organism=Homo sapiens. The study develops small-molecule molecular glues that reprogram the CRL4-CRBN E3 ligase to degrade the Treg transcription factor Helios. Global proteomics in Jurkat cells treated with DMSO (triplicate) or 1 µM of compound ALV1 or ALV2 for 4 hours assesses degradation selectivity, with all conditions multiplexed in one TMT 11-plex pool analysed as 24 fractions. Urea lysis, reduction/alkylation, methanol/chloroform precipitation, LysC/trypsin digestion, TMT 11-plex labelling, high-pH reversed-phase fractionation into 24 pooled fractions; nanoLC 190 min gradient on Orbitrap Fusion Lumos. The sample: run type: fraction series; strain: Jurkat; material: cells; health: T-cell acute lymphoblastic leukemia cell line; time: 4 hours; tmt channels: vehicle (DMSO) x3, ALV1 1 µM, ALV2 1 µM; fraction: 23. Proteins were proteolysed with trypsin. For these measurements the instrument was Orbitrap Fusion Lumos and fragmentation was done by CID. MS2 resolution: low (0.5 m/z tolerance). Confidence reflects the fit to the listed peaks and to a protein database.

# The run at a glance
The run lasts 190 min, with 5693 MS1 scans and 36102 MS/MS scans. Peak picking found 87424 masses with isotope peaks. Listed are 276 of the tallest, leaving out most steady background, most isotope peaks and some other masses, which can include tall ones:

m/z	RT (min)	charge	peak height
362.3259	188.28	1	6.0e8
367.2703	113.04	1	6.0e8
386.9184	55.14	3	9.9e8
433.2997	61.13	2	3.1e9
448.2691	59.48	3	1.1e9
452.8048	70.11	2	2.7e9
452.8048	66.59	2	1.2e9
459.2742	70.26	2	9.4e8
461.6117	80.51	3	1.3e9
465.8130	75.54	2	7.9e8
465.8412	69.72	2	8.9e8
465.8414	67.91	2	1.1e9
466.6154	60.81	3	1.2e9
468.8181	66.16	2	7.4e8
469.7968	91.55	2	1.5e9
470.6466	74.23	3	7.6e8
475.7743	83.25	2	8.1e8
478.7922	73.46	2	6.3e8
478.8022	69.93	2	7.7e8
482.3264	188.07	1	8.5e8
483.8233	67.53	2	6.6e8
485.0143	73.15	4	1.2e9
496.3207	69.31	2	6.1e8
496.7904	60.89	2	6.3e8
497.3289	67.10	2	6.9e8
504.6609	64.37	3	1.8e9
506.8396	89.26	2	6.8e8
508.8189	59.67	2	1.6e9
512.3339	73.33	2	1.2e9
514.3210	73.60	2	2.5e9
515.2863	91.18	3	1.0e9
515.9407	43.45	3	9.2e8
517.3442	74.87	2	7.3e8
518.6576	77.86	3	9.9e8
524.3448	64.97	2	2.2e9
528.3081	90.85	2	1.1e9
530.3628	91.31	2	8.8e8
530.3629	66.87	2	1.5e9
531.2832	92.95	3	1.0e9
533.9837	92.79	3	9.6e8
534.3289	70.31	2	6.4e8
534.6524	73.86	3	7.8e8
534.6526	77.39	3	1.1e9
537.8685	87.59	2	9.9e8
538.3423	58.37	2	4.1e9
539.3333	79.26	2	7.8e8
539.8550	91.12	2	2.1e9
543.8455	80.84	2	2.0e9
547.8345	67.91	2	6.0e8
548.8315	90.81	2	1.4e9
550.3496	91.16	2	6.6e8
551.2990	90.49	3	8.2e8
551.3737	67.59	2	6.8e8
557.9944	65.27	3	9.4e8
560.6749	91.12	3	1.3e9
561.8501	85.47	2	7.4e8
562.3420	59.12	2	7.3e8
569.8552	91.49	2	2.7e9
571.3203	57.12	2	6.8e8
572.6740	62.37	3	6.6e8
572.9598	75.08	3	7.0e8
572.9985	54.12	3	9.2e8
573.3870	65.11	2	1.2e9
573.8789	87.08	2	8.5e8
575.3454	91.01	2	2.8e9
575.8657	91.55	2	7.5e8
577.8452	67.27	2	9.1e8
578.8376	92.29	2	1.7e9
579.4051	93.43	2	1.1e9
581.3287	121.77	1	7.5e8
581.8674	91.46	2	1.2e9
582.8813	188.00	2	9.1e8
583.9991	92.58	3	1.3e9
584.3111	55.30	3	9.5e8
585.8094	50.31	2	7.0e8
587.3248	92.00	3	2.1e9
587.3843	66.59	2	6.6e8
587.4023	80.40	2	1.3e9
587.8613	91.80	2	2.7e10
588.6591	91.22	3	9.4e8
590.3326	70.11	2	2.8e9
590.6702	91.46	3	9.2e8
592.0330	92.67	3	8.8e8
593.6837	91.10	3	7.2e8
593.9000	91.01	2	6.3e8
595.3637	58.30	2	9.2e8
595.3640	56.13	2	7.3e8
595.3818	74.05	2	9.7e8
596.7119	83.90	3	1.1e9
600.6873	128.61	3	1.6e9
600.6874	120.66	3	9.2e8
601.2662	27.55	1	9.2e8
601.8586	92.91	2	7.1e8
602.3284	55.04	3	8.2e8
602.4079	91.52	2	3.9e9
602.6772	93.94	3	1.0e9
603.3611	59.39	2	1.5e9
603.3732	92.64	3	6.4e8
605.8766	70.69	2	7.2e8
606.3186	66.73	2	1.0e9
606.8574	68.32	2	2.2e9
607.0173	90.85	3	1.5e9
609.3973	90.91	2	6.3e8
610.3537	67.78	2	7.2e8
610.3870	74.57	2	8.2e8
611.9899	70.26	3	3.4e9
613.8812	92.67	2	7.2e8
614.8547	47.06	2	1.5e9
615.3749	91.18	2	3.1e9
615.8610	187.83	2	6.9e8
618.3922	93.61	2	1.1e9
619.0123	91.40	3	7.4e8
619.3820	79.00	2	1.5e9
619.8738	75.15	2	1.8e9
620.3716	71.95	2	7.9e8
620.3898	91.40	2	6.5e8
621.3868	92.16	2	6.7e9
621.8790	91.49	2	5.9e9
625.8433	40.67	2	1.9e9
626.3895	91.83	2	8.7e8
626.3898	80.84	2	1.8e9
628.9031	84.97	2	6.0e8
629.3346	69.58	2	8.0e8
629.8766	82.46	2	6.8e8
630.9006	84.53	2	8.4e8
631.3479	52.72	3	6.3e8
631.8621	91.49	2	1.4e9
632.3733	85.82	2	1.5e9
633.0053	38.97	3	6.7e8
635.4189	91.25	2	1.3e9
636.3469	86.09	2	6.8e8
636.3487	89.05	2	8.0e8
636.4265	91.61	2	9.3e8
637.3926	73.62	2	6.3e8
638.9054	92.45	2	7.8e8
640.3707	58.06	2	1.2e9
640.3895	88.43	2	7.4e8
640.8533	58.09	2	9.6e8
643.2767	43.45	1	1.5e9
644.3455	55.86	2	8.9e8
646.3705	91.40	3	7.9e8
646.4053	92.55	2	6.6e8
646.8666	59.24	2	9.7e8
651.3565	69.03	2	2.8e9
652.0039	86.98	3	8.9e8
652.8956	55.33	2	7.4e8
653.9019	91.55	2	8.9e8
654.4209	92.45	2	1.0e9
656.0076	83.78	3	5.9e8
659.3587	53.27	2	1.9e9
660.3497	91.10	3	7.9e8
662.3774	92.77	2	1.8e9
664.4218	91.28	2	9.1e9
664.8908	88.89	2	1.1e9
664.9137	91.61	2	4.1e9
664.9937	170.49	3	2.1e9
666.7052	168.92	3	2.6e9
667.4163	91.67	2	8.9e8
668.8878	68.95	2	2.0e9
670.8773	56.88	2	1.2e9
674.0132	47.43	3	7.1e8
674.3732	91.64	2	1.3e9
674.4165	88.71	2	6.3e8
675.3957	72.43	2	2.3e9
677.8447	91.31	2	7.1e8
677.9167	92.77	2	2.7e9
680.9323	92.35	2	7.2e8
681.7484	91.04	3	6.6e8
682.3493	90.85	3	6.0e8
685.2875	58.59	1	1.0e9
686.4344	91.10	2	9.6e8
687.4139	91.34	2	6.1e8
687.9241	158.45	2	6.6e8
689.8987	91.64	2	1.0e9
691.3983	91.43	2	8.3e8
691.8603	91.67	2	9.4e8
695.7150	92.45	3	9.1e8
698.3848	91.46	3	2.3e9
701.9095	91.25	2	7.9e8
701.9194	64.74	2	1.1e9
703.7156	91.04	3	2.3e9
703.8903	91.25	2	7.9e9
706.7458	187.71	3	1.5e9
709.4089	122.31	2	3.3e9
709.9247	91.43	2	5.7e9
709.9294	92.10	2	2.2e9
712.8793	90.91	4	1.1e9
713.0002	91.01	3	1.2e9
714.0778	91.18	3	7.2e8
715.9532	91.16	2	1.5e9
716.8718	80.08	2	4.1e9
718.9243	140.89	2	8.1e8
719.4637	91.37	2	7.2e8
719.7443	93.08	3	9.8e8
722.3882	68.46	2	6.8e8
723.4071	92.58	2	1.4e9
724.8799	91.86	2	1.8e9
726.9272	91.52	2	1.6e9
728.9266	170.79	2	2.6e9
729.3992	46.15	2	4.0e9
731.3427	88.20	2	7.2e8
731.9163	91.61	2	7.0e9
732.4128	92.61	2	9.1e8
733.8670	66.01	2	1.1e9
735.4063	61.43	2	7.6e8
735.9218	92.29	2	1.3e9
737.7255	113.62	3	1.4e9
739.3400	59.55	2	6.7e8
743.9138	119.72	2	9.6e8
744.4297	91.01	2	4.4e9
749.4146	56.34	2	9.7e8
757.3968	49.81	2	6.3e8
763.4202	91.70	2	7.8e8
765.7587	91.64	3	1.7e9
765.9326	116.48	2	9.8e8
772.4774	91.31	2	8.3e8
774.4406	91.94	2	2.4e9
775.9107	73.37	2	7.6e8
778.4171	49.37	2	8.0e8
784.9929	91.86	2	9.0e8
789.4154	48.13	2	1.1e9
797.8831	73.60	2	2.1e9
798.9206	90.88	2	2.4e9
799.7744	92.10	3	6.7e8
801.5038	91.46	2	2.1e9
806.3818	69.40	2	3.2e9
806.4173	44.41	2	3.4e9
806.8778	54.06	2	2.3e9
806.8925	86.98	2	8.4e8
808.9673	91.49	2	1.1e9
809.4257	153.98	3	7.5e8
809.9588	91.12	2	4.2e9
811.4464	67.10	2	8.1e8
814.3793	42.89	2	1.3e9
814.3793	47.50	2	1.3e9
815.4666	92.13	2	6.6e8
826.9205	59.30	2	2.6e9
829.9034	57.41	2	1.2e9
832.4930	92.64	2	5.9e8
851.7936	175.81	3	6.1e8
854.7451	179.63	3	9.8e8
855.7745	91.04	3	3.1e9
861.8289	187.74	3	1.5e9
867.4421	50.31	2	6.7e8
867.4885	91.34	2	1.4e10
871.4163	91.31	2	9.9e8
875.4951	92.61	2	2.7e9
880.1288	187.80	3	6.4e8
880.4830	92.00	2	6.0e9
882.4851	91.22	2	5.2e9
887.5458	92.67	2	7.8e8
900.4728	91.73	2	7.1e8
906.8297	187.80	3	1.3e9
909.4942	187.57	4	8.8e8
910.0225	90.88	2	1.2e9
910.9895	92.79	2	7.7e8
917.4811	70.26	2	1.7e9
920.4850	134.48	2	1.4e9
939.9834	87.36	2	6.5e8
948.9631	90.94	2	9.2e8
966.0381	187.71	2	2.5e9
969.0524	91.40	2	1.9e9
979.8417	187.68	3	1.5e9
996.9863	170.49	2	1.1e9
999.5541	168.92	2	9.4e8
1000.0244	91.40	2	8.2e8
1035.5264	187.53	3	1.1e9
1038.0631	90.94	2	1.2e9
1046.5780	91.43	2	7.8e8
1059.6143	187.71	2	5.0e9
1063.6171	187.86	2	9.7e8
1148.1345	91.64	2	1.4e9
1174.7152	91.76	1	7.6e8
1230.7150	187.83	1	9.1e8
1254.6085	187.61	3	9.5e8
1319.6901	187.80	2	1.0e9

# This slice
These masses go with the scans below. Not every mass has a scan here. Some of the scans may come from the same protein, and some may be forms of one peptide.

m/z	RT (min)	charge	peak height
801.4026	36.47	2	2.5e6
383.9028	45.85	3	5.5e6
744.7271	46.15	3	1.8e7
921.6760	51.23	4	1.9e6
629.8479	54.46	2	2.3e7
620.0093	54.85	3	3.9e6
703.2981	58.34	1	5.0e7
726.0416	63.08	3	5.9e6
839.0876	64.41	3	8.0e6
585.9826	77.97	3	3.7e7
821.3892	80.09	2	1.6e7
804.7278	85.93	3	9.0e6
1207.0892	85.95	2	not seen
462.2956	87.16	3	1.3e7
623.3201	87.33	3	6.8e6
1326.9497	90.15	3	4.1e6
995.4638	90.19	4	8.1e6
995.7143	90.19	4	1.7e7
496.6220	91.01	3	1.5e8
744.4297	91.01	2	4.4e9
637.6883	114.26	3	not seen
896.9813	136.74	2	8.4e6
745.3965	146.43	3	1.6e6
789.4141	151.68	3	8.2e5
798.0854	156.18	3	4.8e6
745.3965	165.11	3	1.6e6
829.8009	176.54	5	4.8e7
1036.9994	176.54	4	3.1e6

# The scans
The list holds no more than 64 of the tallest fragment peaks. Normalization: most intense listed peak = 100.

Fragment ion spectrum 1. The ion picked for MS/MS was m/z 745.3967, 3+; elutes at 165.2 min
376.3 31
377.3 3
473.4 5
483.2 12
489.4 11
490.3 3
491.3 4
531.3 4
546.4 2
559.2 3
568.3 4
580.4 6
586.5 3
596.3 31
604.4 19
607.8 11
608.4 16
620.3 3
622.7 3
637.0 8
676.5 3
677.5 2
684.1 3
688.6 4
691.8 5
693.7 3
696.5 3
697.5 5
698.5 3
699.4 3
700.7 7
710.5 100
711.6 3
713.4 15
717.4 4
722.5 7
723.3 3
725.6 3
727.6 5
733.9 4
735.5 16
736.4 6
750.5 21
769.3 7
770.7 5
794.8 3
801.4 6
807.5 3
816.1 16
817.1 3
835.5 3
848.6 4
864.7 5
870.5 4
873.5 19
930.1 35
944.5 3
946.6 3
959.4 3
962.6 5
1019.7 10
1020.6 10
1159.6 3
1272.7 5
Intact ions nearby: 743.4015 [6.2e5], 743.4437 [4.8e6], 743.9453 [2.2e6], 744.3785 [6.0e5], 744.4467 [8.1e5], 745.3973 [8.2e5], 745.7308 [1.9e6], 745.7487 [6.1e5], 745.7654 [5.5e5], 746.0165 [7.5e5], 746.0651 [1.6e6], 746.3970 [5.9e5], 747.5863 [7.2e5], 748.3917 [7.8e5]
Labelled peaks: 930.1 [b14++] | 596.3 [y8++] | 376.3 [y1+] | 750.5 [b11++] | 873.5 [b13++] | 604.4 [y3+] | 735.5 [y4+] | 816.1 [b12++] | 489.4 [y2+] | 637.0 [b9++] | 801.4 [b5+] | 580.4 [b8++] | 736.4 [y4+ isotope] | 1272.7 [b9+] | 962.6 [y6+] | 848.6 [y5+] | 531.3 [a3+] | 586.5 [y3-H2O+] | 377.3 [y1+ isotope] | 559.2 [b3+] | 490.3 [y2+ isotope] | 1159.6 [b8+]
Peptide call: [+229.1629]-SNQQ[+0.9840]LENDLNLMDIK[+229.1629] (confidence 65%); or [+229.1629]-SN[+0.9840]QQLENDLNLMDIK[+229.1629] (confidence 20%); or [+229.1629]-SNQ[+0.9840]QLENDLNLMDIK[+229.1629] (confidence 10%)

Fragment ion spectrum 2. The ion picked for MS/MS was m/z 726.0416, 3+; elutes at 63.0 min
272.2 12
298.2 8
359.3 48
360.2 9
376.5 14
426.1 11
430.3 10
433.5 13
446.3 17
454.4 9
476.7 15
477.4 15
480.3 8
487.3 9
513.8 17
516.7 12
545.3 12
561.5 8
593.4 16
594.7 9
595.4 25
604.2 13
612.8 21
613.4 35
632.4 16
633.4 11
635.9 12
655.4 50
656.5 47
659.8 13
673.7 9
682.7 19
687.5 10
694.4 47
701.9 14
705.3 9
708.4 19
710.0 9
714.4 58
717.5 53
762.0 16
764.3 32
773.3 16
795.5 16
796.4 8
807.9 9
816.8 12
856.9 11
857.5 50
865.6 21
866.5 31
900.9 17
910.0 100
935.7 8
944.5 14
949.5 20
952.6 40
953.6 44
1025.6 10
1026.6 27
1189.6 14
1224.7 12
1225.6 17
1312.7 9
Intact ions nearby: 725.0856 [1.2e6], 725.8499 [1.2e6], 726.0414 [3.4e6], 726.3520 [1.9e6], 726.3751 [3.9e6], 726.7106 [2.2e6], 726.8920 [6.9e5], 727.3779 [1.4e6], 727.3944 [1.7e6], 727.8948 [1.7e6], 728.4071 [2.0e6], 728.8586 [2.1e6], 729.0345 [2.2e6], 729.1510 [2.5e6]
Labelled peaks: 655.4 [b4+] | 359.3 [y3+] | 952.6 [b7+] | 764.3 [b13-H2O++] | 595.4 [b10-H2O++] | 612.8 [y12++] | 865.6 [b6+] | 446.3 [y4+] | 795.5 [y7+] | 632.4 [y6+] | 1224.7 [y12+] | 545.3 [y5+] | 272.2 [y2+] | 430.3 [b2+] | 360.2 [y3+ isotope] | 796.4 [y7+ isotope] | 935.7 [b7-NH3+]
Peptide call: [+229.1629]-AEPQPLSPASSSYSVSSPR (confidence 99%)

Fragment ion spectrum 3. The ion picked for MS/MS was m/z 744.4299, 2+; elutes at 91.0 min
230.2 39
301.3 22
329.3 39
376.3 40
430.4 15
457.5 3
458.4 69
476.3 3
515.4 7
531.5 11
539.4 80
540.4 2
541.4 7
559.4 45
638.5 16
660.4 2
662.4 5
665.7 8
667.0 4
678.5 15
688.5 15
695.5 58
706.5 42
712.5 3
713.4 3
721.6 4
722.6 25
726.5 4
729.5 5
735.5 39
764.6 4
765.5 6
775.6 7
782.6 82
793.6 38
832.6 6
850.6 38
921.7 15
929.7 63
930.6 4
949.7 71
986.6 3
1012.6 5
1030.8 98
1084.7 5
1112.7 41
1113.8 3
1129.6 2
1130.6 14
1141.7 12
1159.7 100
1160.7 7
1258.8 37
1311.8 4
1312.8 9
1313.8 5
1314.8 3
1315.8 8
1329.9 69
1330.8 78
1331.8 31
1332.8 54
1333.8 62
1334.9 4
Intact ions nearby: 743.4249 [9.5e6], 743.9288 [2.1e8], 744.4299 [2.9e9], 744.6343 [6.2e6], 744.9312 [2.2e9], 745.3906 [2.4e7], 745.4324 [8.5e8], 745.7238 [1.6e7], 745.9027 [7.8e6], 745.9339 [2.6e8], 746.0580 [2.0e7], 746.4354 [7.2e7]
Labelled peaks: 1159.7 [y8+] | 1030.8 [y7+] | 782.6 [y5+] | 539.4 [y2+] | 949.7 [b7+] | 458.4 [b2+] | 929.7 [y6+] | 695.5 [y4+] | 559.4 [b3+] | 706.5 [b4+] | 1112.7 [b8+] | 376.3 [y1+] | 329.3 [b1+] | 735.5 [precursor-H2O++] | 850.6 [b6+] | 793.6 [b5+] | 301.3 [a1+] | 638.5 [y3+] | 921.7 [a7+] | 688.5 [b4-H2O+] | 430.4 [a2+] | 678.5 [y4-NH3+ or a4+] | 1141.7 [y8-H2O+] | 531.5 [a3+] | 541.4 [b3-H2O+] | 775.6 [b5-H2O+] | 1160.7 [y8+ isotope] | 832.6 [b6-H2O+] | 1012.6 [y7-H2O+] | 1084.7 [a8+] | 764.6 [y5-H2O+] | 930.6 [y6+ isotope] | 1113.8 [b8+ isotope] | 540.4 [y2+ isotope]
Peptide call: [+229.1629]-VETFSGVYK[+229.1629] (confidence 99%)

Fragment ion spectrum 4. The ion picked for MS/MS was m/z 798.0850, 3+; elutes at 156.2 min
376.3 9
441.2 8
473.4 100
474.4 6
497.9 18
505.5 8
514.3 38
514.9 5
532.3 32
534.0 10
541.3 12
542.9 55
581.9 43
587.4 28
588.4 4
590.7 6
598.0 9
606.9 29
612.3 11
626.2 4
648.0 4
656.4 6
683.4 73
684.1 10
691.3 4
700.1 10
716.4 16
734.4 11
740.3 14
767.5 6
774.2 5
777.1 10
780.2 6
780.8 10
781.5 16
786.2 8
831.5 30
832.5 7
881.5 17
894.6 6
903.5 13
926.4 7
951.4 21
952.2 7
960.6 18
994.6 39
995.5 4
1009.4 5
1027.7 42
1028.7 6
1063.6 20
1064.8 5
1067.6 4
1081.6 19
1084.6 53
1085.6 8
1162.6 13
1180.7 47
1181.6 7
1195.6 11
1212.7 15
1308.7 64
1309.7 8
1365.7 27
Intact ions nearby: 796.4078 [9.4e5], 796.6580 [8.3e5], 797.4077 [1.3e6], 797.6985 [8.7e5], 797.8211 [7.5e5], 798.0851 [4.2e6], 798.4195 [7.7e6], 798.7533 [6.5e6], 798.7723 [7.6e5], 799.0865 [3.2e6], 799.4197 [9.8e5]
Labelled peaks: 473.4 [y2+] | 683.4 [b10++] | 1308.7 [b9+] | 542.9 [y8++] | 1084.6 [y8+] | 1180.7 [b8+] | 581.9 [b8-H2O++] | 1027.7 [y7+] | 994.6 [b6+] | 514.3 [y7++] | 831.5 [y5+] | 606.9 [y9++] | 587.4 [y3+] | 1365.7 [b10+] | 1063.6 [b7-H2O+] | 1081.6 [b7+] | 960.6 [b15++] | 497.9 [b6++] | 881.5 [b5+] | 781.5 [b12++] | 716.4 [y4+] | 1212.7 [y9+] | 1162.6 [b8-H2O+] | 903.5 [b14++] | 541.3 [b7++] | 734.4 [b4+] | 1195.6 [y9-NH3+] | 534.0 [y8-H2O++] | 700.1 [y11++] | 598.0 [y9-H2O++] | 376.3 [y1+] | 441.2 [b5++] | 1309.7 [b9+ isotope] | 1085.6 [y8+ isotope] | 832.5 [y5+ isotope] | 1181.6 [b8+ isotope] | 656.4 [y10++] | 894.6 [b14-H2O++] | 474.4 [y2+ isotope] | 1028.7 [y7+ isotope] | 588.4 [y3+ isotope] | 1067.6 [y8-NH3+] | 995.5 [b6+ isotope]
Peptide call: [+229.1629]-LC[+57.0215]AC[+57.0215]FLSVQGPVDENPK[+229.1629] (confidence 99%)

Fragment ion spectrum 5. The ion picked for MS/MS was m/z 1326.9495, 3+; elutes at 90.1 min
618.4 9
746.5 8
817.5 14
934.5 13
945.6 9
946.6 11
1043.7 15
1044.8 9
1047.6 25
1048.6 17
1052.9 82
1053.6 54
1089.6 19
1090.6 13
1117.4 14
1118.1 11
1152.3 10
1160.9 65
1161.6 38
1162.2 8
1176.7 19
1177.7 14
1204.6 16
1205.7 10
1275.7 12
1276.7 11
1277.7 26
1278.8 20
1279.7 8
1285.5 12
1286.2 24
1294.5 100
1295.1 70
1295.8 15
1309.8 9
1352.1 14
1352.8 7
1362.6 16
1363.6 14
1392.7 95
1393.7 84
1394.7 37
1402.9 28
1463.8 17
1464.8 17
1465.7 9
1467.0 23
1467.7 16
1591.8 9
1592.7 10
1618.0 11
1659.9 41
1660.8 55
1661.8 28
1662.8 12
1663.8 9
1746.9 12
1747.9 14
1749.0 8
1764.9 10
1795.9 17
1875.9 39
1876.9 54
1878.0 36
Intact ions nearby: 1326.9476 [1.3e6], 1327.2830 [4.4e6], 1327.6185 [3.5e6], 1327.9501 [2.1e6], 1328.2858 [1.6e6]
Labelled peaks: 1294.5 [y26++] | 1392.7 [b11+] | 1393.7 [b11+ isotope] | 1052.9 [y21++] | 1160.9 [y23++] | 1876.9 [b16+ isotope] | 1659.9 [b14+] | 1875.9 [b16+] | 1277.7 [b10+] | 1047.6 [b8+] | 1467.0 [y29++] | 1278.8 [b10+ isotope] | 1089.6 [y10+] | 1176.7 [b9+] | 1463.8 [y14+] | 1048.6 [b8+ isotope] | 1464.8 [y14+ isotope] | 1362.6 [y13+] | 1204.6 [y11+] | 1043.7 [y21-H2O++] | 1177.7 [b9+ isotope] | 1363.6 [y13+ isotope] | 817.5 [y7+] | 1117.4 [y22++] | 934.5 [b7+] | 1090.6 [y10+ isotope] | 1275.7 [y12+] | 1746.9 [b15+ or y17-NH3+] | 1662.8 [y16+] | 946.6 [y19++] | 1276.7 [y12+ isotope] | 1205.7 [y11+ isotope] | 1592.7 [y15+ isotope] | 1591.8 [y15+] | 1663.8 [y16+ isotope] | 945.6 [y8+] | 618.4 [y5+] | 746.5 [y6+] | 1352.8 [b25++]
Peptide call: [+229.1629]-MATSQADIETDPGISEPDGATAQTSADGSQAQNLESR (confidence 99%)

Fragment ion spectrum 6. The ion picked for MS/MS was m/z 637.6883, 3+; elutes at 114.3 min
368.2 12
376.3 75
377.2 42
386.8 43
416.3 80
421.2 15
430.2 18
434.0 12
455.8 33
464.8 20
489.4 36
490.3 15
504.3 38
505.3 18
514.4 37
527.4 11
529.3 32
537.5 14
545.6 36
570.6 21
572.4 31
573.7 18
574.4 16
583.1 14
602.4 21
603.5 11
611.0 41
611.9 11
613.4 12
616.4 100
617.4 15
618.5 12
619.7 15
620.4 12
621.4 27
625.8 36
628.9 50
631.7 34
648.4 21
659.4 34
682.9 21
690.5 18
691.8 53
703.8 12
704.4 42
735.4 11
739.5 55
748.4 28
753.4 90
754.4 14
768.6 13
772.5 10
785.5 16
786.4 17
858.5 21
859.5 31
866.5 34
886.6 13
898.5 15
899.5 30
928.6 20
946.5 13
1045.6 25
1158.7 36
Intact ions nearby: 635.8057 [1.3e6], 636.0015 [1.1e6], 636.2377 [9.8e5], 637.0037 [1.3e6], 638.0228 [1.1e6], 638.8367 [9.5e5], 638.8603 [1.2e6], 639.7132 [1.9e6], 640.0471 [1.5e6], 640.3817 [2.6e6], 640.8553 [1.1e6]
Labelled peaks: 616.4 [y6+] | 753.4 [y7+] | 416.3 [y4+] | 691.8 [b12++] | 514.4 [b9-H2O++] | 1158.7 [b10+] | 866.5 [y8+] | 631.7 [precursor-H2O+++] | 659.4 [b5+] | 529.3 [y5+] | 859.5 [b7+] | 748.4 [b13++] | 1045.6 [b9+] | 648.4 [b11++] | 682.9 [b12-H2O++] | 570.6 [y11++] | 464.8 [b8-H2O++] | 617.4 [y6+ isotope] | 946.5 [b8+] | 434.0 [y8++] | 735.4 [y7-H2O+] | 772.5 [b6+]
Peptide call: [+229.1629]-SPSSALSSVLHSIPSGR (confidence 98%)

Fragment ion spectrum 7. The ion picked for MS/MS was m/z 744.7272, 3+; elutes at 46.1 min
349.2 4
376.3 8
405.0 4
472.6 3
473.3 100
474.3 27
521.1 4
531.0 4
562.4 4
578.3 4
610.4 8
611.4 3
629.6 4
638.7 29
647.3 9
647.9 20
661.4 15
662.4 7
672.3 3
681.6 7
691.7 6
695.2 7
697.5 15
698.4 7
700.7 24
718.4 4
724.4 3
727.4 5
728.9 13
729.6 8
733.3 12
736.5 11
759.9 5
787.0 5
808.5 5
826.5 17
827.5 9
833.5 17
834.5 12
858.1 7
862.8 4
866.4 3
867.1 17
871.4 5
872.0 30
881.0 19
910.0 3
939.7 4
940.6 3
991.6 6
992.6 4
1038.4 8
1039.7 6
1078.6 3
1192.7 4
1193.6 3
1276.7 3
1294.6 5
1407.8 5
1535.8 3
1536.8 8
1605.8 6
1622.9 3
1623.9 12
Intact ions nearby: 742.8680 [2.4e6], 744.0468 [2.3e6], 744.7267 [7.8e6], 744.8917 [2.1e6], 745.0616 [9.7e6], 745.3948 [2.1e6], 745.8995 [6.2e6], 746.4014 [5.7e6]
Labelled peaks: 473.3 [y2+] | 474.3 [y2+ isotope] | 700.7 [y11++] | 833.5 [b6+] | 826.5 [y5+] | 697.5 [y4+] | 661.4 [b4+] | 647.3 [b11++] | 827.5 [y5+ isotope] | 376.3 [y1+] | 610.4 [y3+] | 662.4 [b4+ isotope] | 698.4 [y4+ isotope] | 991.6 [b8+] | 1605.8 [b14-NH3+] | 808.5 [y5-H2O+] | 718.4 [b5+] | 992.6 [b8+ isotope] | 562.4 [b3+] | 349.2 [y4++] | 939.7 [y6+] | 1192.7 [b10+] | 1622.9 [b14+] | 1078.6 [b9+] | 1535.8 [b13+] | 1193.6 [b10+ isotope] | 611.4 [y3+ isotope]
Peptide call: [+229.1629]-GQFVGDGTSNTIESHPK[+229.1629] (confidence 99%)

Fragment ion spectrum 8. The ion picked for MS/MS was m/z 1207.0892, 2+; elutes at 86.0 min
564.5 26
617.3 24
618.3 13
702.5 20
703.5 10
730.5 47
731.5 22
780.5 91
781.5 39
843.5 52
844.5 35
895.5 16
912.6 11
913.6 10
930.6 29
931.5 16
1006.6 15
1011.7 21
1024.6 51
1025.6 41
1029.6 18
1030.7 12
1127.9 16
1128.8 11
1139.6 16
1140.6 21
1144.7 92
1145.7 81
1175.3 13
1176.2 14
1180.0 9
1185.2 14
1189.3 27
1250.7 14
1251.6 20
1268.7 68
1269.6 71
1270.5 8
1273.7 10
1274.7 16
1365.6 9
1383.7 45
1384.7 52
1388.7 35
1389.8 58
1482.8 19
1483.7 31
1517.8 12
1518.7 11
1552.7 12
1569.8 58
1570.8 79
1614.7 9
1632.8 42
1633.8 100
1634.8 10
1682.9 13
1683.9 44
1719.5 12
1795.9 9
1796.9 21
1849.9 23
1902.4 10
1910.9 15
Labelled peaks: 1144.7 [b9+] | 780.5 [y5+] | 1145.7 [b9+ isotope] | 1268.7 [y9+] | 1569.8 [y12+] | 843.5 [b6+] | 1024.6 [y7+] | 730.5 [b5+] | 1383.7 [y10+] | 1632.8 [b13+] | 1025.6 [y7+ isotope] | 781.5 [y5+ isotope] | 844.5 [b6+ isotope] | 1388.7 [b11+] | 930.6 [b7+] | 564.5 [y3+] | 617.3 [b4+] | 731.5 [b5+ isotope] | 1011.7 [b8-H2O+] | 1251.6 [y9-NH3+] | 702.5 [a5+] | 1482.8 [y11+] | 1029.6 [b8+] | 895.5 [y6+] | 931.5 [b7+ isotope] | 1139.6 [y8+] | 1682.9 [y13+] | 618.3 [b4+ isotope] | 1517.8 [b12+] | 1030.7 [b8+ isotope] | 1552.7 [y12-NH3+] | 1518.7 [b12+ isotope] | 912.6 [b7-H2O+] | 1273.7 [b10+] | 1795.9 [y14+] | 1614.7 [b13-H2O+] | 1365.6 [y10-H2O+]
Peptide call: [+229.1629]-DGTNLLSVDEDEDSETSK[+229.1629] isolated at M+1 (confidence 99%)

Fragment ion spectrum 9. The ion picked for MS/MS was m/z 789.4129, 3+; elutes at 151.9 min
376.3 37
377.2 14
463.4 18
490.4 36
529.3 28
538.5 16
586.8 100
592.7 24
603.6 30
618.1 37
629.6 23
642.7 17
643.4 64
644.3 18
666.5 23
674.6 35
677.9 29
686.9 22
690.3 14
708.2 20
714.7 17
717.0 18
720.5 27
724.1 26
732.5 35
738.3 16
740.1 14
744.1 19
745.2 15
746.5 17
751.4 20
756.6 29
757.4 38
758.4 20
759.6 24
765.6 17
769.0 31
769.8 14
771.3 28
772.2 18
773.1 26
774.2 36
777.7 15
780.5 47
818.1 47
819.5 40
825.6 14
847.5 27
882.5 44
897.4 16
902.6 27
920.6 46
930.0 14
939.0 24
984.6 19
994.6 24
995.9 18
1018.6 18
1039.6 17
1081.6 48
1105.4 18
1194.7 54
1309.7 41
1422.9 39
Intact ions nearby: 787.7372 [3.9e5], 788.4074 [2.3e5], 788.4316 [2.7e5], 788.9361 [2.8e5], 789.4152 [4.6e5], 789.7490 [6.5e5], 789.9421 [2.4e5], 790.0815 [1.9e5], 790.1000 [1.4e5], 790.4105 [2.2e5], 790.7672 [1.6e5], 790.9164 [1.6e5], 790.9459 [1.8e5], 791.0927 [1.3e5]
Labelled peaks: 586.8 [b8++] | 643.4 [b9++] | 1194.7 [y8+] | 1081.6 [y7+] | 818.1 [b12++] | 920.6 [b6+] | 882.5 [b13++] | 1309.7 [y9+] | 819.5 [b5+] | 376.3 [y1+] | 490.4 [y2+] | 774.2 [y11++] | 732.5 [y4+] | 603.6 [y3+] | 677.9 [b10-H2O++] | 529.3 [b7++] | 847.5 [y5+] | 902.6 [b6-H2O+] | 720.5 [b4+] | 724.1 [y10++] | 994.6 [y6+] | 939.0 [b14++] | 686.9 [b10++] | 751.4 [b11-H2O++] | 1039.6 [b7-H2O+] | 765.6 [y11-H2O++] | 897.4 [y13++] | 930.0 [b14-H2O++]
Peptide call: [+229.1629]-VDEFVTHN[+0.9840]LSFDEINK[+229.1629] (confidence 99%)

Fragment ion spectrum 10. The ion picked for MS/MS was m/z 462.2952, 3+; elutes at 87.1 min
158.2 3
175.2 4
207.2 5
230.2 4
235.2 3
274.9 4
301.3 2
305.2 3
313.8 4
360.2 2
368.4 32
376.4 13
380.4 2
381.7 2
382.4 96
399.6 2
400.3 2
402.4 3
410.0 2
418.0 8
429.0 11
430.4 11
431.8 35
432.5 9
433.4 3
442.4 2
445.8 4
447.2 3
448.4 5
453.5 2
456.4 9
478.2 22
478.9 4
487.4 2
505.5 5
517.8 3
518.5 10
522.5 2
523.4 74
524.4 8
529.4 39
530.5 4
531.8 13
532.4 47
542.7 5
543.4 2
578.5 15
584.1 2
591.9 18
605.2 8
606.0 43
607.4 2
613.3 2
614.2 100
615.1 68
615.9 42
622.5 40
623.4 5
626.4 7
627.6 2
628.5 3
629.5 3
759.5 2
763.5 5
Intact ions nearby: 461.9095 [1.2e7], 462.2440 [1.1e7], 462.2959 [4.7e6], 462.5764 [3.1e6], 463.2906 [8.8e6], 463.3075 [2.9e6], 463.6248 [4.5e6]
Labelled peaks: 382.4 [b5++] | 523.4 [y2+] | 622.5 [y3+] | 529.4 [b3+] | 431.8 [b6++] | 478.2 [y6++] | 376.4 [y1+] | 430.4 [b2+] | 429.0 [y5++] | 456.4 [precursor-H2O+++] | 524.4 [y2+ isotope] | 626.4 [b4+] | 623.4 [y3+ isotope] | 763.5 [b5+] | 530.5 [b3+ isotope] | 402.4 [a2+] | 759.5 [y4+] | 627.6 [b4+ isotope]
Peptide call: [+229.1629]-SIVPHVFK[+229.1629] (confidence 99%)

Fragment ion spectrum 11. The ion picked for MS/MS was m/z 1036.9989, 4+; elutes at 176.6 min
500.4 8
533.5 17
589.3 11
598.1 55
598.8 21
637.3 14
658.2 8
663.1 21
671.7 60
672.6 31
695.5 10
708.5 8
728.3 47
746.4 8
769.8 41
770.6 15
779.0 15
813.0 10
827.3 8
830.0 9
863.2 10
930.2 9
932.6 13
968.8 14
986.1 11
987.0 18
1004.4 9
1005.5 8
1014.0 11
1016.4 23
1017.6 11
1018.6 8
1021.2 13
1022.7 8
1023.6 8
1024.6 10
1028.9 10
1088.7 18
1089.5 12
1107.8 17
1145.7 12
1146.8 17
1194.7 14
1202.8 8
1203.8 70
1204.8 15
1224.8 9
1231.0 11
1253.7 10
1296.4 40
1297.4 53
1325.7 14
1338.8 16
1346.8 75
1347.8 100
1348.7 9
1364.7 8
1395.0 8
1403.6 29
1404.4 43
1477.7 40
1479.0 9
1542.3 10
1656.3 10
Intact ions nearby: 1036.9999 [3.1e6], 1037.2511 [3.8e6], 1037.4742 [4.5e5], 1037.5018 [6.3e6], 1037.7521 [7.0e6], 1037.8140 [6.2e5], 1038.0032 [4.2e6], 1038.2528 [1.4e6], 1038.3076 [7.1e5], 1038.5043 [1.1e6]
Labelled peaks: 671.7 [b10++] | 598.1 [b9++] | 728.3 [b11++] | 533.5 [b8++] | 1146.8 [y28+++] | 1194.7 [b9+] | 637.3 [b4+] | 1145.7 [y19++] | 986.1 [b15++] | 827.3 [y6+] | 1202.8 [y20++] | 500.4 [b3+] | 708.5 [b5+]
Peptide call: [+229.1629]-AQAHAENNEFITWNDIQAC[+57.0215]VDHVNLVVQEEHER (confidence 90%)

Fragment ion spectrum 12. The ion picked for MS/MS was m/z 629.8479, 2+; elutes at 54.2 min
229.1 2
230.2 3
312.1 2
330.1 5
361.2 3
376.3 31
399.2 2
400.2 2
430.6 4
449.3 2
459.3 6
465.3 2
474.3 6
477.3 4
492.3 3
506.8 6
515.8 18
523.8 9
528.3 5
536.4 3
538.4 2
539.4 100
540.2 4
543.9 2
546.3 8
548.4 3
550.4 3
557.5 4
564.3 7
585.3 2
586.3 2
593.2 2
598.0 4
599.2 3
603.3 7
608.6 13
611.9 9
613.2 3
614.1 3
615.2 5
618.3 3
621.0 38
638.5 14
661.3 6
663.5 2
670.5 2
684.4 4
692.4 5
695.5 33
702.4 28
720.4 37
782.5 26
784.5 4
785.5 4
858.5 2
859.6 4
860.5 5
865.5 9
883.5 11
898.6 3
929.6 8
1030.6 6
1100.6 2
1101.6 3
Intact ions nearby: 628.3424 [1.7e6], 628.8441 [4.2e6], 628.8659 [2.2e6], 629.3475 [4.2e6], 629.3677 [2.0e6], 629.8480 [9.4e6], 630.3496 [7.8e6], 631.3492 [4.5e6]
Against scan 3, the neutral mass is about 229.16 Da lighter. The peaks in common include that scan's y1+, y2+, y3+, y4+, y5+, y6+ and y7+. Moved by the same mass: that scan's b2+ to 229.1, b3+ to 330.1, b4+ to 477.3, b5+ to 564.3, b7+ to 720.4.
Labelled peaks: 539.4 [y2+] | 621.0 [precursor-H2O++] | 720.4 [b7+] | 695.5 [y4+] | 376.3 [y1+] | 702.4 [b7-H2O+] | 782.5 [y5+] | 515.8 [y7++] | 638.5 [y3+] | 883.5 [b8+] | 865.5 [b8-H2O+] | 929.6 [y6+] | 546.3 [b5-H2O+] | 603.3 [b6-H2O+] | 564.3 [b5+] | 1030.6 [y7+] | 459.3 [b4-H2O+] | 692.4 [a7+] | 330.1 [b3+] | 477.3 [b4+] | 540.2 [y2+ isotope] | 229.1 [b2+] | 465.3 [y6++] | 449.3 [a4+] | 312.1 [b3-H2O+]
Peptide call: VETFSGVYK[+229.1629] (confidence 99%)

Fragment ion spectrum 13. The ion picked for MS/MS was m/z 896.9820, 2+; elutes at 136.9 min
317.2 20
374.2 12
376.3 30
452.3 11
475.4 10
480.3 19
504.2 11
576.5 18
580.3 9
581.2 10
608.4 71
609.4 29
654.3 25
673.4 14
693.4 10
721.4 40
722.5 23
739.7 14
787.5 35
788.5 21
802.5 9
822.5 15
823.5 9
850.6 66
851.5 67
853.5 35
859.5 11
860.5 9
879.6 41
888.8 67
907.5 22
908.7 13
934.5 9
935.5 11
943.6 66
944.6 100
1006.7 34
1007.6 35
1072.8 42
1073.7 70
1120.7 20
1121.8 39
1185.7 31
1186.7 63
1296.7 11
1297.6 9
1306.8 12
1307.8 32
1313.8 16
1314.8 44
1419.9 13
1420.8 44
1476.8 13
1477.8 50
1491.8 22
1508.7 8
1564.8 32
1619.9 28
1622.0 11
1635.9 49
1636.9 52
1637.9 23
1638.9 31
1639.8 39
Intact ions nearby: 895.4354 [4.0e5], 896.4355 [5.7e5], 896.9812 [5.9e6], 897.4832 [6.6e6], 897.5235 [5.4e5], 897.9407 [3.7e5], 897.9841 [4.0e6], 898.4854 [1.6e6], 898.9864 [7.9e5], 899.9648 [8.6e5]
Labelled peaks: 608.4 [b3+] | 850.6 [b5+] | 943.6 [y8+] | 1072.8 [y9+] | 721.4 [b4+] | 787.5 [y6+] | 1006.7 [b7+] | 1185.7 [y10+] | 609.4 [b3+ isotope] | 722.5 [b4+ isotope] | 907.5 [b6+] | 788.5 [y6+ isotope] | 1120.7 [b8+] | 317.2 [b1+] | 480.3 [b2+] | 1313.8 [y11+] | 822.5 [a5+] | 673.4 [y5+] | 1476.8 [y12+] | 908.7 [b6+ isotope] | 1419.9 [b10+] | 1306.8 [b9+] | 374.2 [y3+] | 452.3 [a2+] | 1296.7 [y11-NH3+] | 693.4 [a4+] | 1297.6 [y11-NH3+ isotope] | 580.3 [a3+]
Peptide call: [+229.1629]-SYQLEGVNWLAQR (confidence 99%)

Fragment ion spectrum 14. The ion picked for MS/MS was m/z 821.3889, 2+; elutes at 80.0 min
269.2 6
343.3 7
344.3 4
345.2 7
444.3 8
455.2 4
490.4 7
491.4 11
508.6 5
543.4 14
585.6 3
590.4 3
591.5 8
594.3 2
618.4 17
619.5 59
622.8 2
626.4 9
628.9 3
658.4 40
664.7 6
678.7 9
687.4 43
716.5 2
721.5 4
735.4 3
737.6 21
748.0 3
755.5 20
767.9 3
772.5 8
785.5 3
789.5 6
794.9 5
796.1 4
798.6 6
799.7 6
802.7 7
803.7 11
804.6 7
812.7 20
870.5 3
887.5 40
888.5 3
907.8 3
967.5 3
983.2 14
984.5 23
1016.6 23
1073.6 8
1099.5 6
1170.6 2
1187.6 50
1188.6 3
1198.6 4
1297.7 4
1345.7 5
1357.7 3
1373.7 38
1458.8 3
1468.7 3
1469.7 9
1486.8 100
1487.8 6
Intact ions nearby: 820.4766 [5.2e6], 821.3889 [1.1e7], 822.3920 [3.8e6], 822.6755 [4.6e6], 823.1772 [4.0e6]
Labelled peaks: 1486.8 [b11+] | 1187.6 [b9+] | 887.5 [b6+] | 658.4 [b4+] | 1373.7 [b10+] | 1016.6 [b7+] | 984.5 [y8+] | 812.7 [precursor-H2O++] | 755.5 [y6+ or b5-NH3+] | 543.4 [b3+] | 626.4 [y5+] | 1469.7 [b11-NH3+] | 1073.6 [b8+] | 772.5 [b5+] | 444.3 [b2+] | 345.2 [b1+] | 1099.5 [y9+] | 1487.8 [b11+ isotope] | 269.2 [y2+] | 1345.7 [a10+] | 455.2 [y3+] | 1198.6 [y10+] | 1297.7 [y11+] | 1458.8 [a11+] | 1188.6 [b9+ isotope] | 888.5 [b6+ isotope] | 967.5 [y8-NH3+] | 1468.7 [b11-H2O+] | 1170.6 [b9-NH3+]
Peptide call: [+229.1629]-DVVDNDEGNWLH (confidence 99%)

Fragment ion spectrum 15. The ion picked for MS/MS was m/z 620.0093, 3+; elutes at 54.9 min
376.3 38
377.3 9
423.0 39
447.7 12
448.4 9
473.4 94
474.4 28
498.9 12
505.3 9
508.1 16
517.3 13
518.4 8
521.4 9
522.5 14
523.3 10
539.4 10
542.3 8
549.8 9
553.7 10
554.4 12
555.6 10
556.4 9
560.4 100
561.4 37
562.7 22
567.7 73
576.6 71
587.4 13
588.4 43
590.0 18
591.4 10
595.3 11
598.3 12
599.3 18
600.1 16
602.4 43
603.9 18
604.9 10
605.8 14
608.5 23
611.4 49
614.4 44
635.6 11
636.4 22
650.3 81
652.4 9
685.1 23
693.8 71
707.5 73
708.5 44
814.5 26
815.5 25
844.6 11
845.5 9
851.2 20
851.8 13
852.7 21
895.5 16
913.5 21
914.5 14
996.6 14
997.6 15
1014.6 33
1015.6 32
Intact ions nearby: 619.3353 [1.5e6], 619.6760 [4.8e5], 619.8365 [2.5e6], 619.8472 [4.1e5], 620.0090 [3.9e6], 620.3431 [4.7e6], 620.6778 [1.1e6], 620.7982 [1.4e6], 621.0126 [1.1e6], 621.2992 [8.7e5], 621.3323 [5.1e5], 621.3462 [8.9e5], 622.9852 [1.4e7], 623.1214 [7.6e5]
Labelled peaks: 560.4 [y3+] | 473.4 [y2+] | 650.3 [b10++] | 707.5 [y4+] | 576.6 [b9++] | 693.8 [b11++] | 708.5 [y4+ isotope] | 423.0 [y5++] | 376.3 [y1+] | 561.4 [y3+ isotope] | 1014.6 [b8+] | 474.4 [y2+ isotope] | 814.5 [b6+] | 913.5 [b7+] | 508.1 [b8++] | 895.5 [b7-H2O+] | 996.6 [b8-H2O+] | 914.5 [b7+ isotope] | 517.3 [b3+] | 587.4 [y8++] | 844.6 [y5+] | 377.3 [y1+ isotope]
Peptide call: [+229.1629]-SEAPAEVTHFSPK[+229.1629] (confidence 99%)

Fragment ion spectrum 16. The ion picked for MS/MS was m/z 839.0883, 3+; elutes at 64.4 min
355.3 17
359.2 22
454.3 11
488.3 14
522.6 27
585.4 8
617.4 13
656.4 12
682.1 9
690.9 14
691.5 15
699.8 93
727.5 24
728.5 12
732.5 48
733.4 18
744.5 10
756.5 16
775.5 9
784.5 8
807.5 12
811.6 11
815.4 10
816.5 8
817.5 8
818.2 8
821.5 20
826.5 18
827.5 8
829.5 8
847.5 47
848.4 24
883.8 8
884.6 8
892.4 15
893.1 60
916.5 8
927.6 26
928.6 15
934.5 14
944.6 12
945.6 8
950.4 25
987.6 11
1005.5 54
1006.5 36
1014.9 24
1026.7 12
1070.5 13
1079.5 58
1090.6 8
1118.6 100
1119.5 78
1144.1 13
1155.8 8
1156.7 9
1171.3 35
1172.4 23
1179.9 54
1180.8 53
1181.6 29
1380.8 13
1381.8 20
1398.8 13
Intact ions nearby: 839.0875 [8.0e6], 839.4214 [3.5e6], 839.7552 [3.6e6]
Labelled peaks: 1118.6 [b8+] | 699.8 [y13++] | 1119.5 [b8+ isotope] | 1079.5 [y20++ or b18++] | 1005.5 [b7+] | 732.5 [b4+] | 847.5 [b5+] | 1006.5 [b7+ isotope] | 1171.3 [b20++] | 522.6 [y10++] | 927.6 [y9-NH3+] | 950.4 [y18++] | 727.5 [y7-NH3+] | 848.4 [b5+ isotope] | 359.2 [y3+ or b1+] | 733.4 [b4+ isotope] | 928.6 [y9-NH3+ isotope] | 892.4 [y17++] | 934.5 [b6+] | 488.3 [b2+] | 617.4 [b3+] | 1380.8 [y13-NH3+] | 944.6 [y9+] | 656.4 [y6-NH3+] | 728.5 [y7-NH3+ isotope] | 1026.7 [y10-NH3+] | 987.6 [b7-H2O+] | 744.5 [y7+] | 945.6 [y9+ isotope] | 916.5 [b6-H2O+] | 585.4 [y5-NH3+] | 1090.6 [a8+]
Peptide call: [+229.1629]-EEEDDSALPQEVSIAASRPSR (confidence 99%)

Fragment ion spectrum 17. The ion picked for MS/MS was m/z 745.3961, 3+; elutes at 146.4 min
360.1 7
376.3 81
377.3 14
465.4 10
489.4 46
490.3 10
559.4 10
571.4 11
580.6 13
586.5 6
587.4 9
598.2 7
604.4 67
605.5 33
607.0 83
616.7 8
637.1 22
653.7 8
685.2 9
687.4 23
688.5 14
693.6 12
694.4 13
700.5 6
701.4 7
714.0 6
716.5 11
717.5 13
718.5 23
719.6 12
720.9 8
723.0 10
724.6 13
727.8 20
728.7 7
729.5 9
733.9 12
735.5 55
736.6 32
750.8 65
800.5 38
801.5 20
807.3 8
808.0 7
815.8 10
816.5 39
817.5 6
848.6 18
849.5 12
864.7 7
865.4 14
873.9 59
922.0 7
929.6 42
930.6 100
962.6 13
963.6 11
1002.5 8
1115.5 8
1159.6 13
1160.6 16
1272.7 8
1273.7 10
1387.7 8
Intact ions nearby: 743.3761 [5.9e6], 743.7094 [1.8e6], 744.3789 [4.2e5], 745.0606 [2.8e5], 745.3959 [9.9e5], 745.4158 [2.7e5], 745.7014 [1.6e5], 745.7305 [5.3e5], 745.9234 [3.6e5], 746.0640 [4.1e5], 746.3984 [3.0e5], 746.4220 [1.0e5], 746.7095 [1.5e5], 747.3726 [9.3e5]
Labelled peaks: 930.6 [b6+] | 376.3 [y1+] | 604.4 [y3+] | 750.8 [b11++] | 735.5 [y4+] | 489.4 [y2+] | 605.5 [y3+ isotope] | 736.6 [y4+ isotope] | 718.5 [y4-NH3+] | 637.1 [b9++] | 848.6 [y5+] | 377.3 [y1+ isotope] | 580.6 [b8++] | 962.6 [y6+] | 717.5 [y10++ or y4-H2O+] | 1159.6 [b8+] | 849.5 [y5+ isotope] | 719.6 [y4-NH3+ isotope] | 571.4 [b8-H2O++] | 490.3 [y2+ isotope] | 559.4 [b3+] | 1272.7 [b9+] | 586.5 [y3-H2O+]
Peptide call: [+229.1629]-SNQQ[+0.9840]LENDLNLMDIK[+229.1629] (confidence 50%); or [+229.1629]-SN[+0.9840]QQLENDLNLMDIK[+229.1629] (confidence 20%); or [+229.1629]-SNQQLEN[+0.9840]DLNLMDIK[+229.1629] (confidence 15%); or [+229.1629]-SNQ[+0.9840]QLENDLNLMDIK[+229.1629] (confidence 10%)

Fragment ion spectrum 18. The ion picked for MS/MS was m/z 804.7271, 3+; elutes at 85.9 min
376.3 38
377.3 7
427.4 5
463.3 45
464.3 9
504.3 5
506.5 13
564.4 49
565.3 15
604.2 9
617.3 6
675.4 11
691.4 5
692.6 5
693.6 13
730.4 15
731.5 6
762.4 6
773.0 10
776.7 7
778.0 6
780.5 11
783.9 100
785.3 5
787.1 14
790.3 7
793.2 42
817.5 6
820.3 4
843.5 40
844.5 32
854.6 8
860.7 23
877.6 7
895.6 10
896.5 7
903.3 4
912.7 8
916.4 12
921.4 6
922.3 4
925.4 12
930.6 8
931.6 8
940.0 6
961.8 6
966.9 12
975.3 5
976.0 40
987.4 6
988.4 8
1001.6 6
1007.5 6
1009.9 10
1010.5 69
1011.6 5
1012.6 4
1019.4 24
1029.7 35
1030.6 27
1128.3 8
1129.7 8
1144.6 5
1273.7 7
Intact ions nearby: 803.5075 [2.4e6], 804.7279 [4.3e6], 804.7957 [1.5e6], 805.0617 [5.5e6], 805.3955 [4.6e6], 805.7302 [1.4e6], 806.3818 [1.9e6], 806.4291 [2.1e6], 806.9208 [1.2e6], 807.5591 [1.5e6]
Labelled peaks: 564.4 [y3+] | 463.3 [y2+] | 843.5 [b6+] | 376.3 [y1+] | 1029.7 [b8+] | 1030.6 [b8+ isotope] | 1019.4 [b17++] | 860.7 [b14++] | 565.3 [y3+ isotope] | 730.4 [b5+] | 693.6 [y4+] | 780.5 [y5+] | 675.4 [y4-H2O+] | 895.6 [y6+] | 464.3 [y2+ isotope] | 930.6 [b7+] | 1273.7 [b10+] | 877.6 [y6-H2O+] | 377.3 [y1+ isotope] | 1007.5 [y7-NH3+] | 762.4 [y5-H2O+] | 617.3 [b4+] | 1001.6 [a8+] | 731.5 [b5+ isotope] | 1144.6 [b9+]
Peptide call: [+229.1629]-DGTNLLSVDEDEDSETSK[+229.1629] (confidence 99%)

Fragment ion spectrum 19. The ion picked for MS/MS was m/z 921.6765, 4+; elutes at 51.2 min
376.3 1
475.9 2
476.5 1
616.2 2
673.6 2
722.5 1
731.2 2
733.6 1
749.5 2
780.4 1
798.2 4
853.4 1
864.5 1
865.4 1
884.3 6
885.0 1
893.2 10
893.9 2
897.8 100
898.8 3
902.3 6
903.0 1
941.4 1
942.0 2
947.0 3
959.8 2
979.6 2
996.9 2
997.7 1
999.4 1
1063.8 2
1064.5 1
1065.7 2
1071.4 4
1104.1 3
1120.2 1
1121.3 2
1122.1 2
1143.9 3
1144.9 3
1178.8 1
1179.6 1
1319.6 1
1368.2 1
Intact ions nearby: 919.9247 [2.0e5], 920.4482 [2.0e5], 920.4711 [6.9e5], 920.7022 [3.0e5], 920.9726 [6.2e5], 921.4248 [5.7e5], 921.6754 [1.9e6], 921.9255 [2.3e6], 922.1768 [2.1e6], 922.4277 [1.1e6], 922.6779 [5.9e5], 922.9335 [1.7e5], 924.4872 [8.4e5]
Labelled peaks: 893.2 [b11-H2O++] | 902.3 [b11++] | 884.3 [y11++] | 798.2 [y9++] | 1144.9 [b6-NH3+] | 673.6 [b8-H3PO4++] | 749.5 [y4+] | 616.2 [b7-H3PO4++] | 731.2 [b9-H3PO4++] | 959.8 [b12++]
Peptide call: [+229.1629]-YVTK[+229.1629]PNS[+79.9663]DDEDDGDEK[+229.1629]EDDEEDK[+229.1629] (confidence 80%); or [+229.1629]-YVT[+79.9663]K[+229.1629]PNSDDEDDGDEK[+229.1629]EDDEEDK[+229.1629] (confidence 5%); or [+229.1629]-Y[+79.9663]VTK[+229.1629]PNSDDEDDGDEK[+229.1629]EDDEEDK[+229.1629] (confidence 5%)

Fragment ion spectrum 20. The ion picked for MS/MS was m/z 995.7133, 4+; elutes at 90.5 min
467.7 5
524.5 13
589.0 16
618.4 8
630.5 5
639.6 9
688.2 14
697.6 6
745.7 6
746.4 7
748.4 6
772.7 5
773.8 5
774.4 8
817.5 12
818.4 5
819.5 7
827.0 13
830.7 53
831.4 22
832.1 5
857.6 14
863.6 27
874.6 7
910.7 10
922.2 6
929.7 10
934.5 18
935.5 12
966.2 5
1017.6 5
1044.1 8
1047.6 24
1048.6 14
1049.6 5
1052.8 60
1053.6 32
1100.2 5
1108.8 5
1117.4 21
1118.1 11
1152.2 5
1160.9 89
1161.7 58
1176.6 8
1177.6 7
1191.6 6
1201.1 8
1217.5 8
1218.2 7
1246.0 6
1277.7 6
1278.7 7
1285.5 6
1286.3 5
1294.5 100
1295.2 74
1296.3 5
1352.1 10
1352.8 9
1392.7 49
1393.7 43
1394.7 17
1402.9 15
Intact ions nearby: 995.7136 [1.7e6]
Labelled peaks: 1294.5 [y26++] | 1160.9 [y23++] | 1052.8 [y21++] | 830.7 [b14++] | 1392.7 [b11+] | 1393.7 [b11+ isotope] | 1047.6 [b8+] | 1117.4 [y22++] | 934.5 [b7+] | 589.0 [b9++] | 1048.6 [b8+ isotope] | 524.5 [b8++] | 817.5 [y7+] | 935.5 [b7+ isotope] | 1352.1 [y27++] | 1352.8 [b25++] | 639.6 [b10++] | 1217.5 [y24++] | 1176.6 [b9+] | 618.4 [y5+] | 1177.6 [b9+ isotope] | 819.5 [b6+] | 746.4 [y6+] | 1277.7 [b10+] | 748.4 [b5+] | 818.4 [y7+ isotope] | 832.1 [y16++]
Peptide call: [+229.1629]-MATSQADIETDPGISEPDGATAQTSADGSQAQNLESR isolated at M+1 (confidence 75%); or [+229.1629]-MATSQADIETDPGISEPDGATAQTSADGSQ[+0.9840]AQNLESR (confidence 5%); or [+229.1629]-MATSQADIETDPGISEPDGATAQ[+0.9840]TSADGSQAQNLESR (confidence 5%)

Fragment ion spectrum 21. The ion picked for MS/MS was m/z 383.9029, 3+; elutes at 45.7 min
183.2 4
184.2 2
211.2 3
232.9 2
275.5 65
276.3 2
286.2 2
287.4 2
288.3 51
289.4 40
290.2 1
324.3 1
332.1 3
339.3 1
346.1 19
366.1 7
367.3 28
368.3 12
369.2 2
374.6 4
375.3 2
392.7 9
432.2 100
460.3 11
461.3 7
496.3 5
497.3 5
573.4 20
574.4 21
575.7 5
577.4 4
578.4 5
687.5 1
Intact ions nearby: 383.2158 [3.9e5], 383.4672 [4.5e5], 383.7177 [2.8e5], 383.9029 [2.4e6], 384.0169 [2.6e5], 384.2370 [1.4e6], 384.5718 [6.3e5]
Labelled peaks: 432.2 [b6++] | 288.3 [y2+] | 367.3 [b1+] | 573.4 [y5+] | 346.1 [b4++] | 460.3 [y4+] | 392.7 [y7++] | 577.4 [b3+] | 374.6 [b5++] | 232.9 [b2++] | 287.4 [y5++]
Peptide call: [+229.1629]-HPLLGDLR (confidence 99%)

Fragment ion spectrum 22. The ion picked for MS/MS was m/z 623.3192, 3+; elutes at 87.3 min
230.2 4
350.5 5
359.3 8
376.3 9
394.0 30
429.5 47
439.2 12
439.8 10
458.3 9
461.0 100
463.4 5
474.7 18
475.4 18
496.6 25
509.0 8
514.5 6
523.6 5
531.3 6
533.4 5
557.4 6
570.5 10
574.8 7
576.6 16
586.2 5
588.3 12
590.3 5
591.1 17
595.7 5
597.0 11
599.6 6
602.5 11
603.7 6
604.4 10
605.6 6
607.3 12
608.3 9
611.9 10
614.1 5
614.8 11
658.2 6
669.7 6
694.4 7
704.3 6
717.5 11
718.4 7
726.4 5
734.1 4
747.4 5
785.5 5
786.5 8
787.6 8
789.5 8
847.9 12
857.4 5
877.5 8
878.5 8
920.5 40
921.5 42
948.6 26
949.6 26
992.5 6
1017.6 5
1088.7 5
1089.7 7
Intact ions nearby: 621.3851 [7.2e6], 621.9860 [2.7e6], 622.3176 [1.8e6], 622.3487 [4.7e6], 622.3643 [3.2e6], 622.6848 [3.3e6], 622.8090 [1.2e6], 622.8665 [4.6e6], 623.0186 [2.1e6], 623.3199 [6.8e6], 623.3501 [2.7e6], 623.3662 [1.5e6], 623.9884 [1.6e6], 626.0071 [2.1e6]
Labelled peaks: 461.0 [y7++] | 920.5 [y7+] | 948.6 [b7+] | 496.6 [y8++] | 474.7 [b7++] | 576.6 [y9++] | 588.3 [b9++] | 717.5 [b5+] | 604.4 [b4+] | 877.5 [b6+] | 694.4 [y5+] | 531.3 [y4+] | 523.6 [b8++] | 734.1 [b11++]
Peptide call: [+229.1629]-SVTSLC[+57.0215]APEYENIR (confidence 99%)

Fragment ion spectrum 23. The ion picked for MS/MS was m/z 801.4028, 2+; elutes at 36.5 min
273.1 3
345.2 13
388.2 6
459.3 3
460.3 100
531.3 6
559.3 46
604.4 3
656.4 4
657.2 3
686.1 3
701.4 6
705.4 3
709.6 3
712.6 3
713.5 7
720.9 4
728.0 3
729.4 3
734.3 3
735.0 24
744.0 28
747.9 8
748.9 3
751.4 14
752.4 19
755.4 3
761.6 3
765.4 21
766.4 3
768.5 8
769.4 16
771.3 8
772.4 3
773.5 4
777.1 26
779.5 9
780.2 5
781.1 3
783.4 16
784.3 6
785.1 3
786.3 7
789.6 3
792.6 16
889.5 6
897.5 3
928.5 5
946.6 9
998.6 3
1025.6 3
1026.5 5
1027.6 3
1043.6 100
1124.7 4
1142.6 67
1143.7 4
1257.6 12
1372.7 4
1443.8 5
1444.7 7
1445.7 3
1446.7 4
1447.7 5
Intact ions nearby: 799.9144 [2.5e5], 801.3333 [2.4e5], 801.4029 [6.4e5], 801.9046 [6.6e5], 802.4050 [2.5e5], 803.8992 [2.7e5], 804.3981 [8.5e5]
Labelled peaks: 460.3 [b2+] | 1043.6 [y11+] | 1142.6 [y12+] | 559.3 [b3+] | 735.0 [b13++] | 345.2 [b1+] | 1257.6 [y13+] | 946.6 [y10+] | 713.5 [b5+] | 531.3 [a3+] | 889.5 [y9+] | 1026.5 [y11-NH3+] | 928.5 [y10-H2O+] | 1143.7 [y12+ isotope] | 1124.7 [y12-H2O+] | 656.4 [b4+] | 998.6 [b8+] | 1025.6 [y11-H2O+] | 705.4 [y7+] | 604.4 [y6+] | 897.5 [b7+] | 273.1 [y2-NH3+]
Peptide call: [+229.1629]-DDVPGPSTGGSLRD (confidence 99%)

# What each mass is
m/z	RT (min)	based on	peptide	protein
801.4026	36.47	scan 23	[+229.1629]-DDVPGPSTGGSLRD	USP11
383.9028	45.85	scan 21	[+229.1629]-HPLLGDLR	MAGED1
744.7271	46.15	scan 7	[+229.1629]-GQFVGDGTSNTIESHPK[+229.1629]	SCAPER
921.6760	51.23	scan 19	[+229.1629]-YVTK[+229.1629]PNS[+79.9663]DDEDDGDEK[+229.1629]EDDEEDK[+229.1629] (site uncertain)	USP11
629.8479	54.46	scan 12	VETFSGVYK[+229.1629]	RPS7
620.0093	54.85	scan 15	[+229.1629]-SEAPAEVTHFSPK[+229.1629]	TTC33
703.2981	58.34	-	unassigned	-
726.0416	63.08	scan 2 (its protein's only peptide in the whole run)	[+229.1629]-AEPQPLSPASSSYSVSSPR	ATF6 (rests on one peptide)
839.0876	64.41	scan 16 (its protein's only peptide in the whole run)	[+229.1629]-EEEDDSALPQEVSIAASRPSR	ZFP91 (rests on one peptide)
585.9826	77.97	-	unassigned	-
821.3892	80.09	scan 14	[+229.1629]-DVVDNDEGNWLH	TTC33
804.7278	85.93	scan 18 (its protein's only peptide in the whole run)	[+229.1629]-DGTNLLSVDEDEDSETSK[+229.1629]	SENP6 (rests on one peptide)
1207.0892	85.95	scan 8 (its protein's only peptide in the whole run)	[+229.1629]-DGTNLLSVDEDEDSETSK[+229.1629] isolated at M+1	SENP6 (rests on one peptide)
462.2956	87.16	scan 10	[+229.1629]-SIVPHVFK[+229.1629]	USP11
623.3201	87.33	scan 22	[+229.1629]-SVTSLC[+57.0215]APEYENIR	FGD6
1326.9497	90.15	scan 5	[+229.1629]-MATSQADIETDPGISEPDGATAQTSADGSQAQNLESR	MAGED1
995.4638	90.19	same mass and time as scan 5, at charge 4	[+229.1629]-MATSQADIETDPGISEPDGATAQTSADGSQAQNLESR	MAGED1
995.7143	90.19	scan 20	[+229.1629]-MATSQADIETDPGISEPDGATAQTSADGSQAQNLESR isolated at M+1 (modification uncertain)	MAGED1
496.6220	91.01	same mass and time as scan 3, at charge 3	[+229.1629]-VETFSGVYK[+229.1629]	RPS7
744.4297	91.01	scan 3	[+229.1629]-VETFSGVYK[+229.1629]	RPS7
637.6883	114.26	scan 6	[+229.1629]-SPSSALSSVLHSIPSGR	FGD6
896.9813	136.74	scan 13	[+229.1629]-SYQLEGVNWLAQR	CHD1L
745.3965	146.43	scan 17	[+229.1629]-SNQQ[+0.9840]LENDLNLMDIK[+229.1629] (site uncertain)	IQGAP1
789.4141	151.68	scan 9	[+229.1629]-VDEFVTHN[+0.9840]LSFDEINK[+229.1629]	ADH5
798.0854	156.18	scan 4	[+229.1629]-LC[+57.0215]AC[+57.0215]FLSVQGPVDENPK[+229.1629]	SCAPER
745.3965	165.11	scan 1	[+229.1629]-SNQQ[+0.9840]LENDLNLMDIK[+229.1629] (site uncertain)	IQGAP1
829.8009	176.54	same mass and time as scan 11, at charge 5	[+229.1629]-AQAHAENNEFITWNDIQAC[+57.0215]VDHVNLVVQEEHER	IQGAP1
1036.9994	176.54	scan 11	[+229.1629]-AQAHAENNEFITWNDIQAC[+57.0215]VDHVNLVVQEEHER	IQGAP1

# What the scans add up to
- Scans 1, 11 and 17: 2 peptides of Ras GTPase-activating-like protein IQGAP1 (IQGAP1, P46940). These scans cover residues 506-538 and 902-916 of its 1657 residues.
- Scans 4 and 7: 2 peptides of S phase cyclin A-associated protein in the endoplasmic reticulum (SCAPER, Q9BY12). These scans cover residues 314-330 and 1115-1131 of its 1400 residues.
- Scans 5, 20 and 21: 2 peptides of Melanoma-associated antigen D1 (MAGED1, Q9Y5V3). These scans cover residues 205-241 and 597-604 of its 778 residues.
- Scans 6 and 22: 2 peptides of FYVE, RhoGEF and PH domain-containing protein 6 (FGD6, Q6ZV73). These scans cover residues 739-752 and 1299-1315 of its 1430 residues.
- Scans 10, 19 and 23: 3 peptides of Ubiquitin carboxyl-terminal hydrolase 11 (USP11, P51784). These scans cover residues 376-383 and 642-678 of its 963 residues.
- Scans 14 and 15: 2 peptides of Tetratricopeptide repeat protein 33 (TTC33, Q6PID6). These scans cover residues 31-42 and 187-199 of its 262 residues.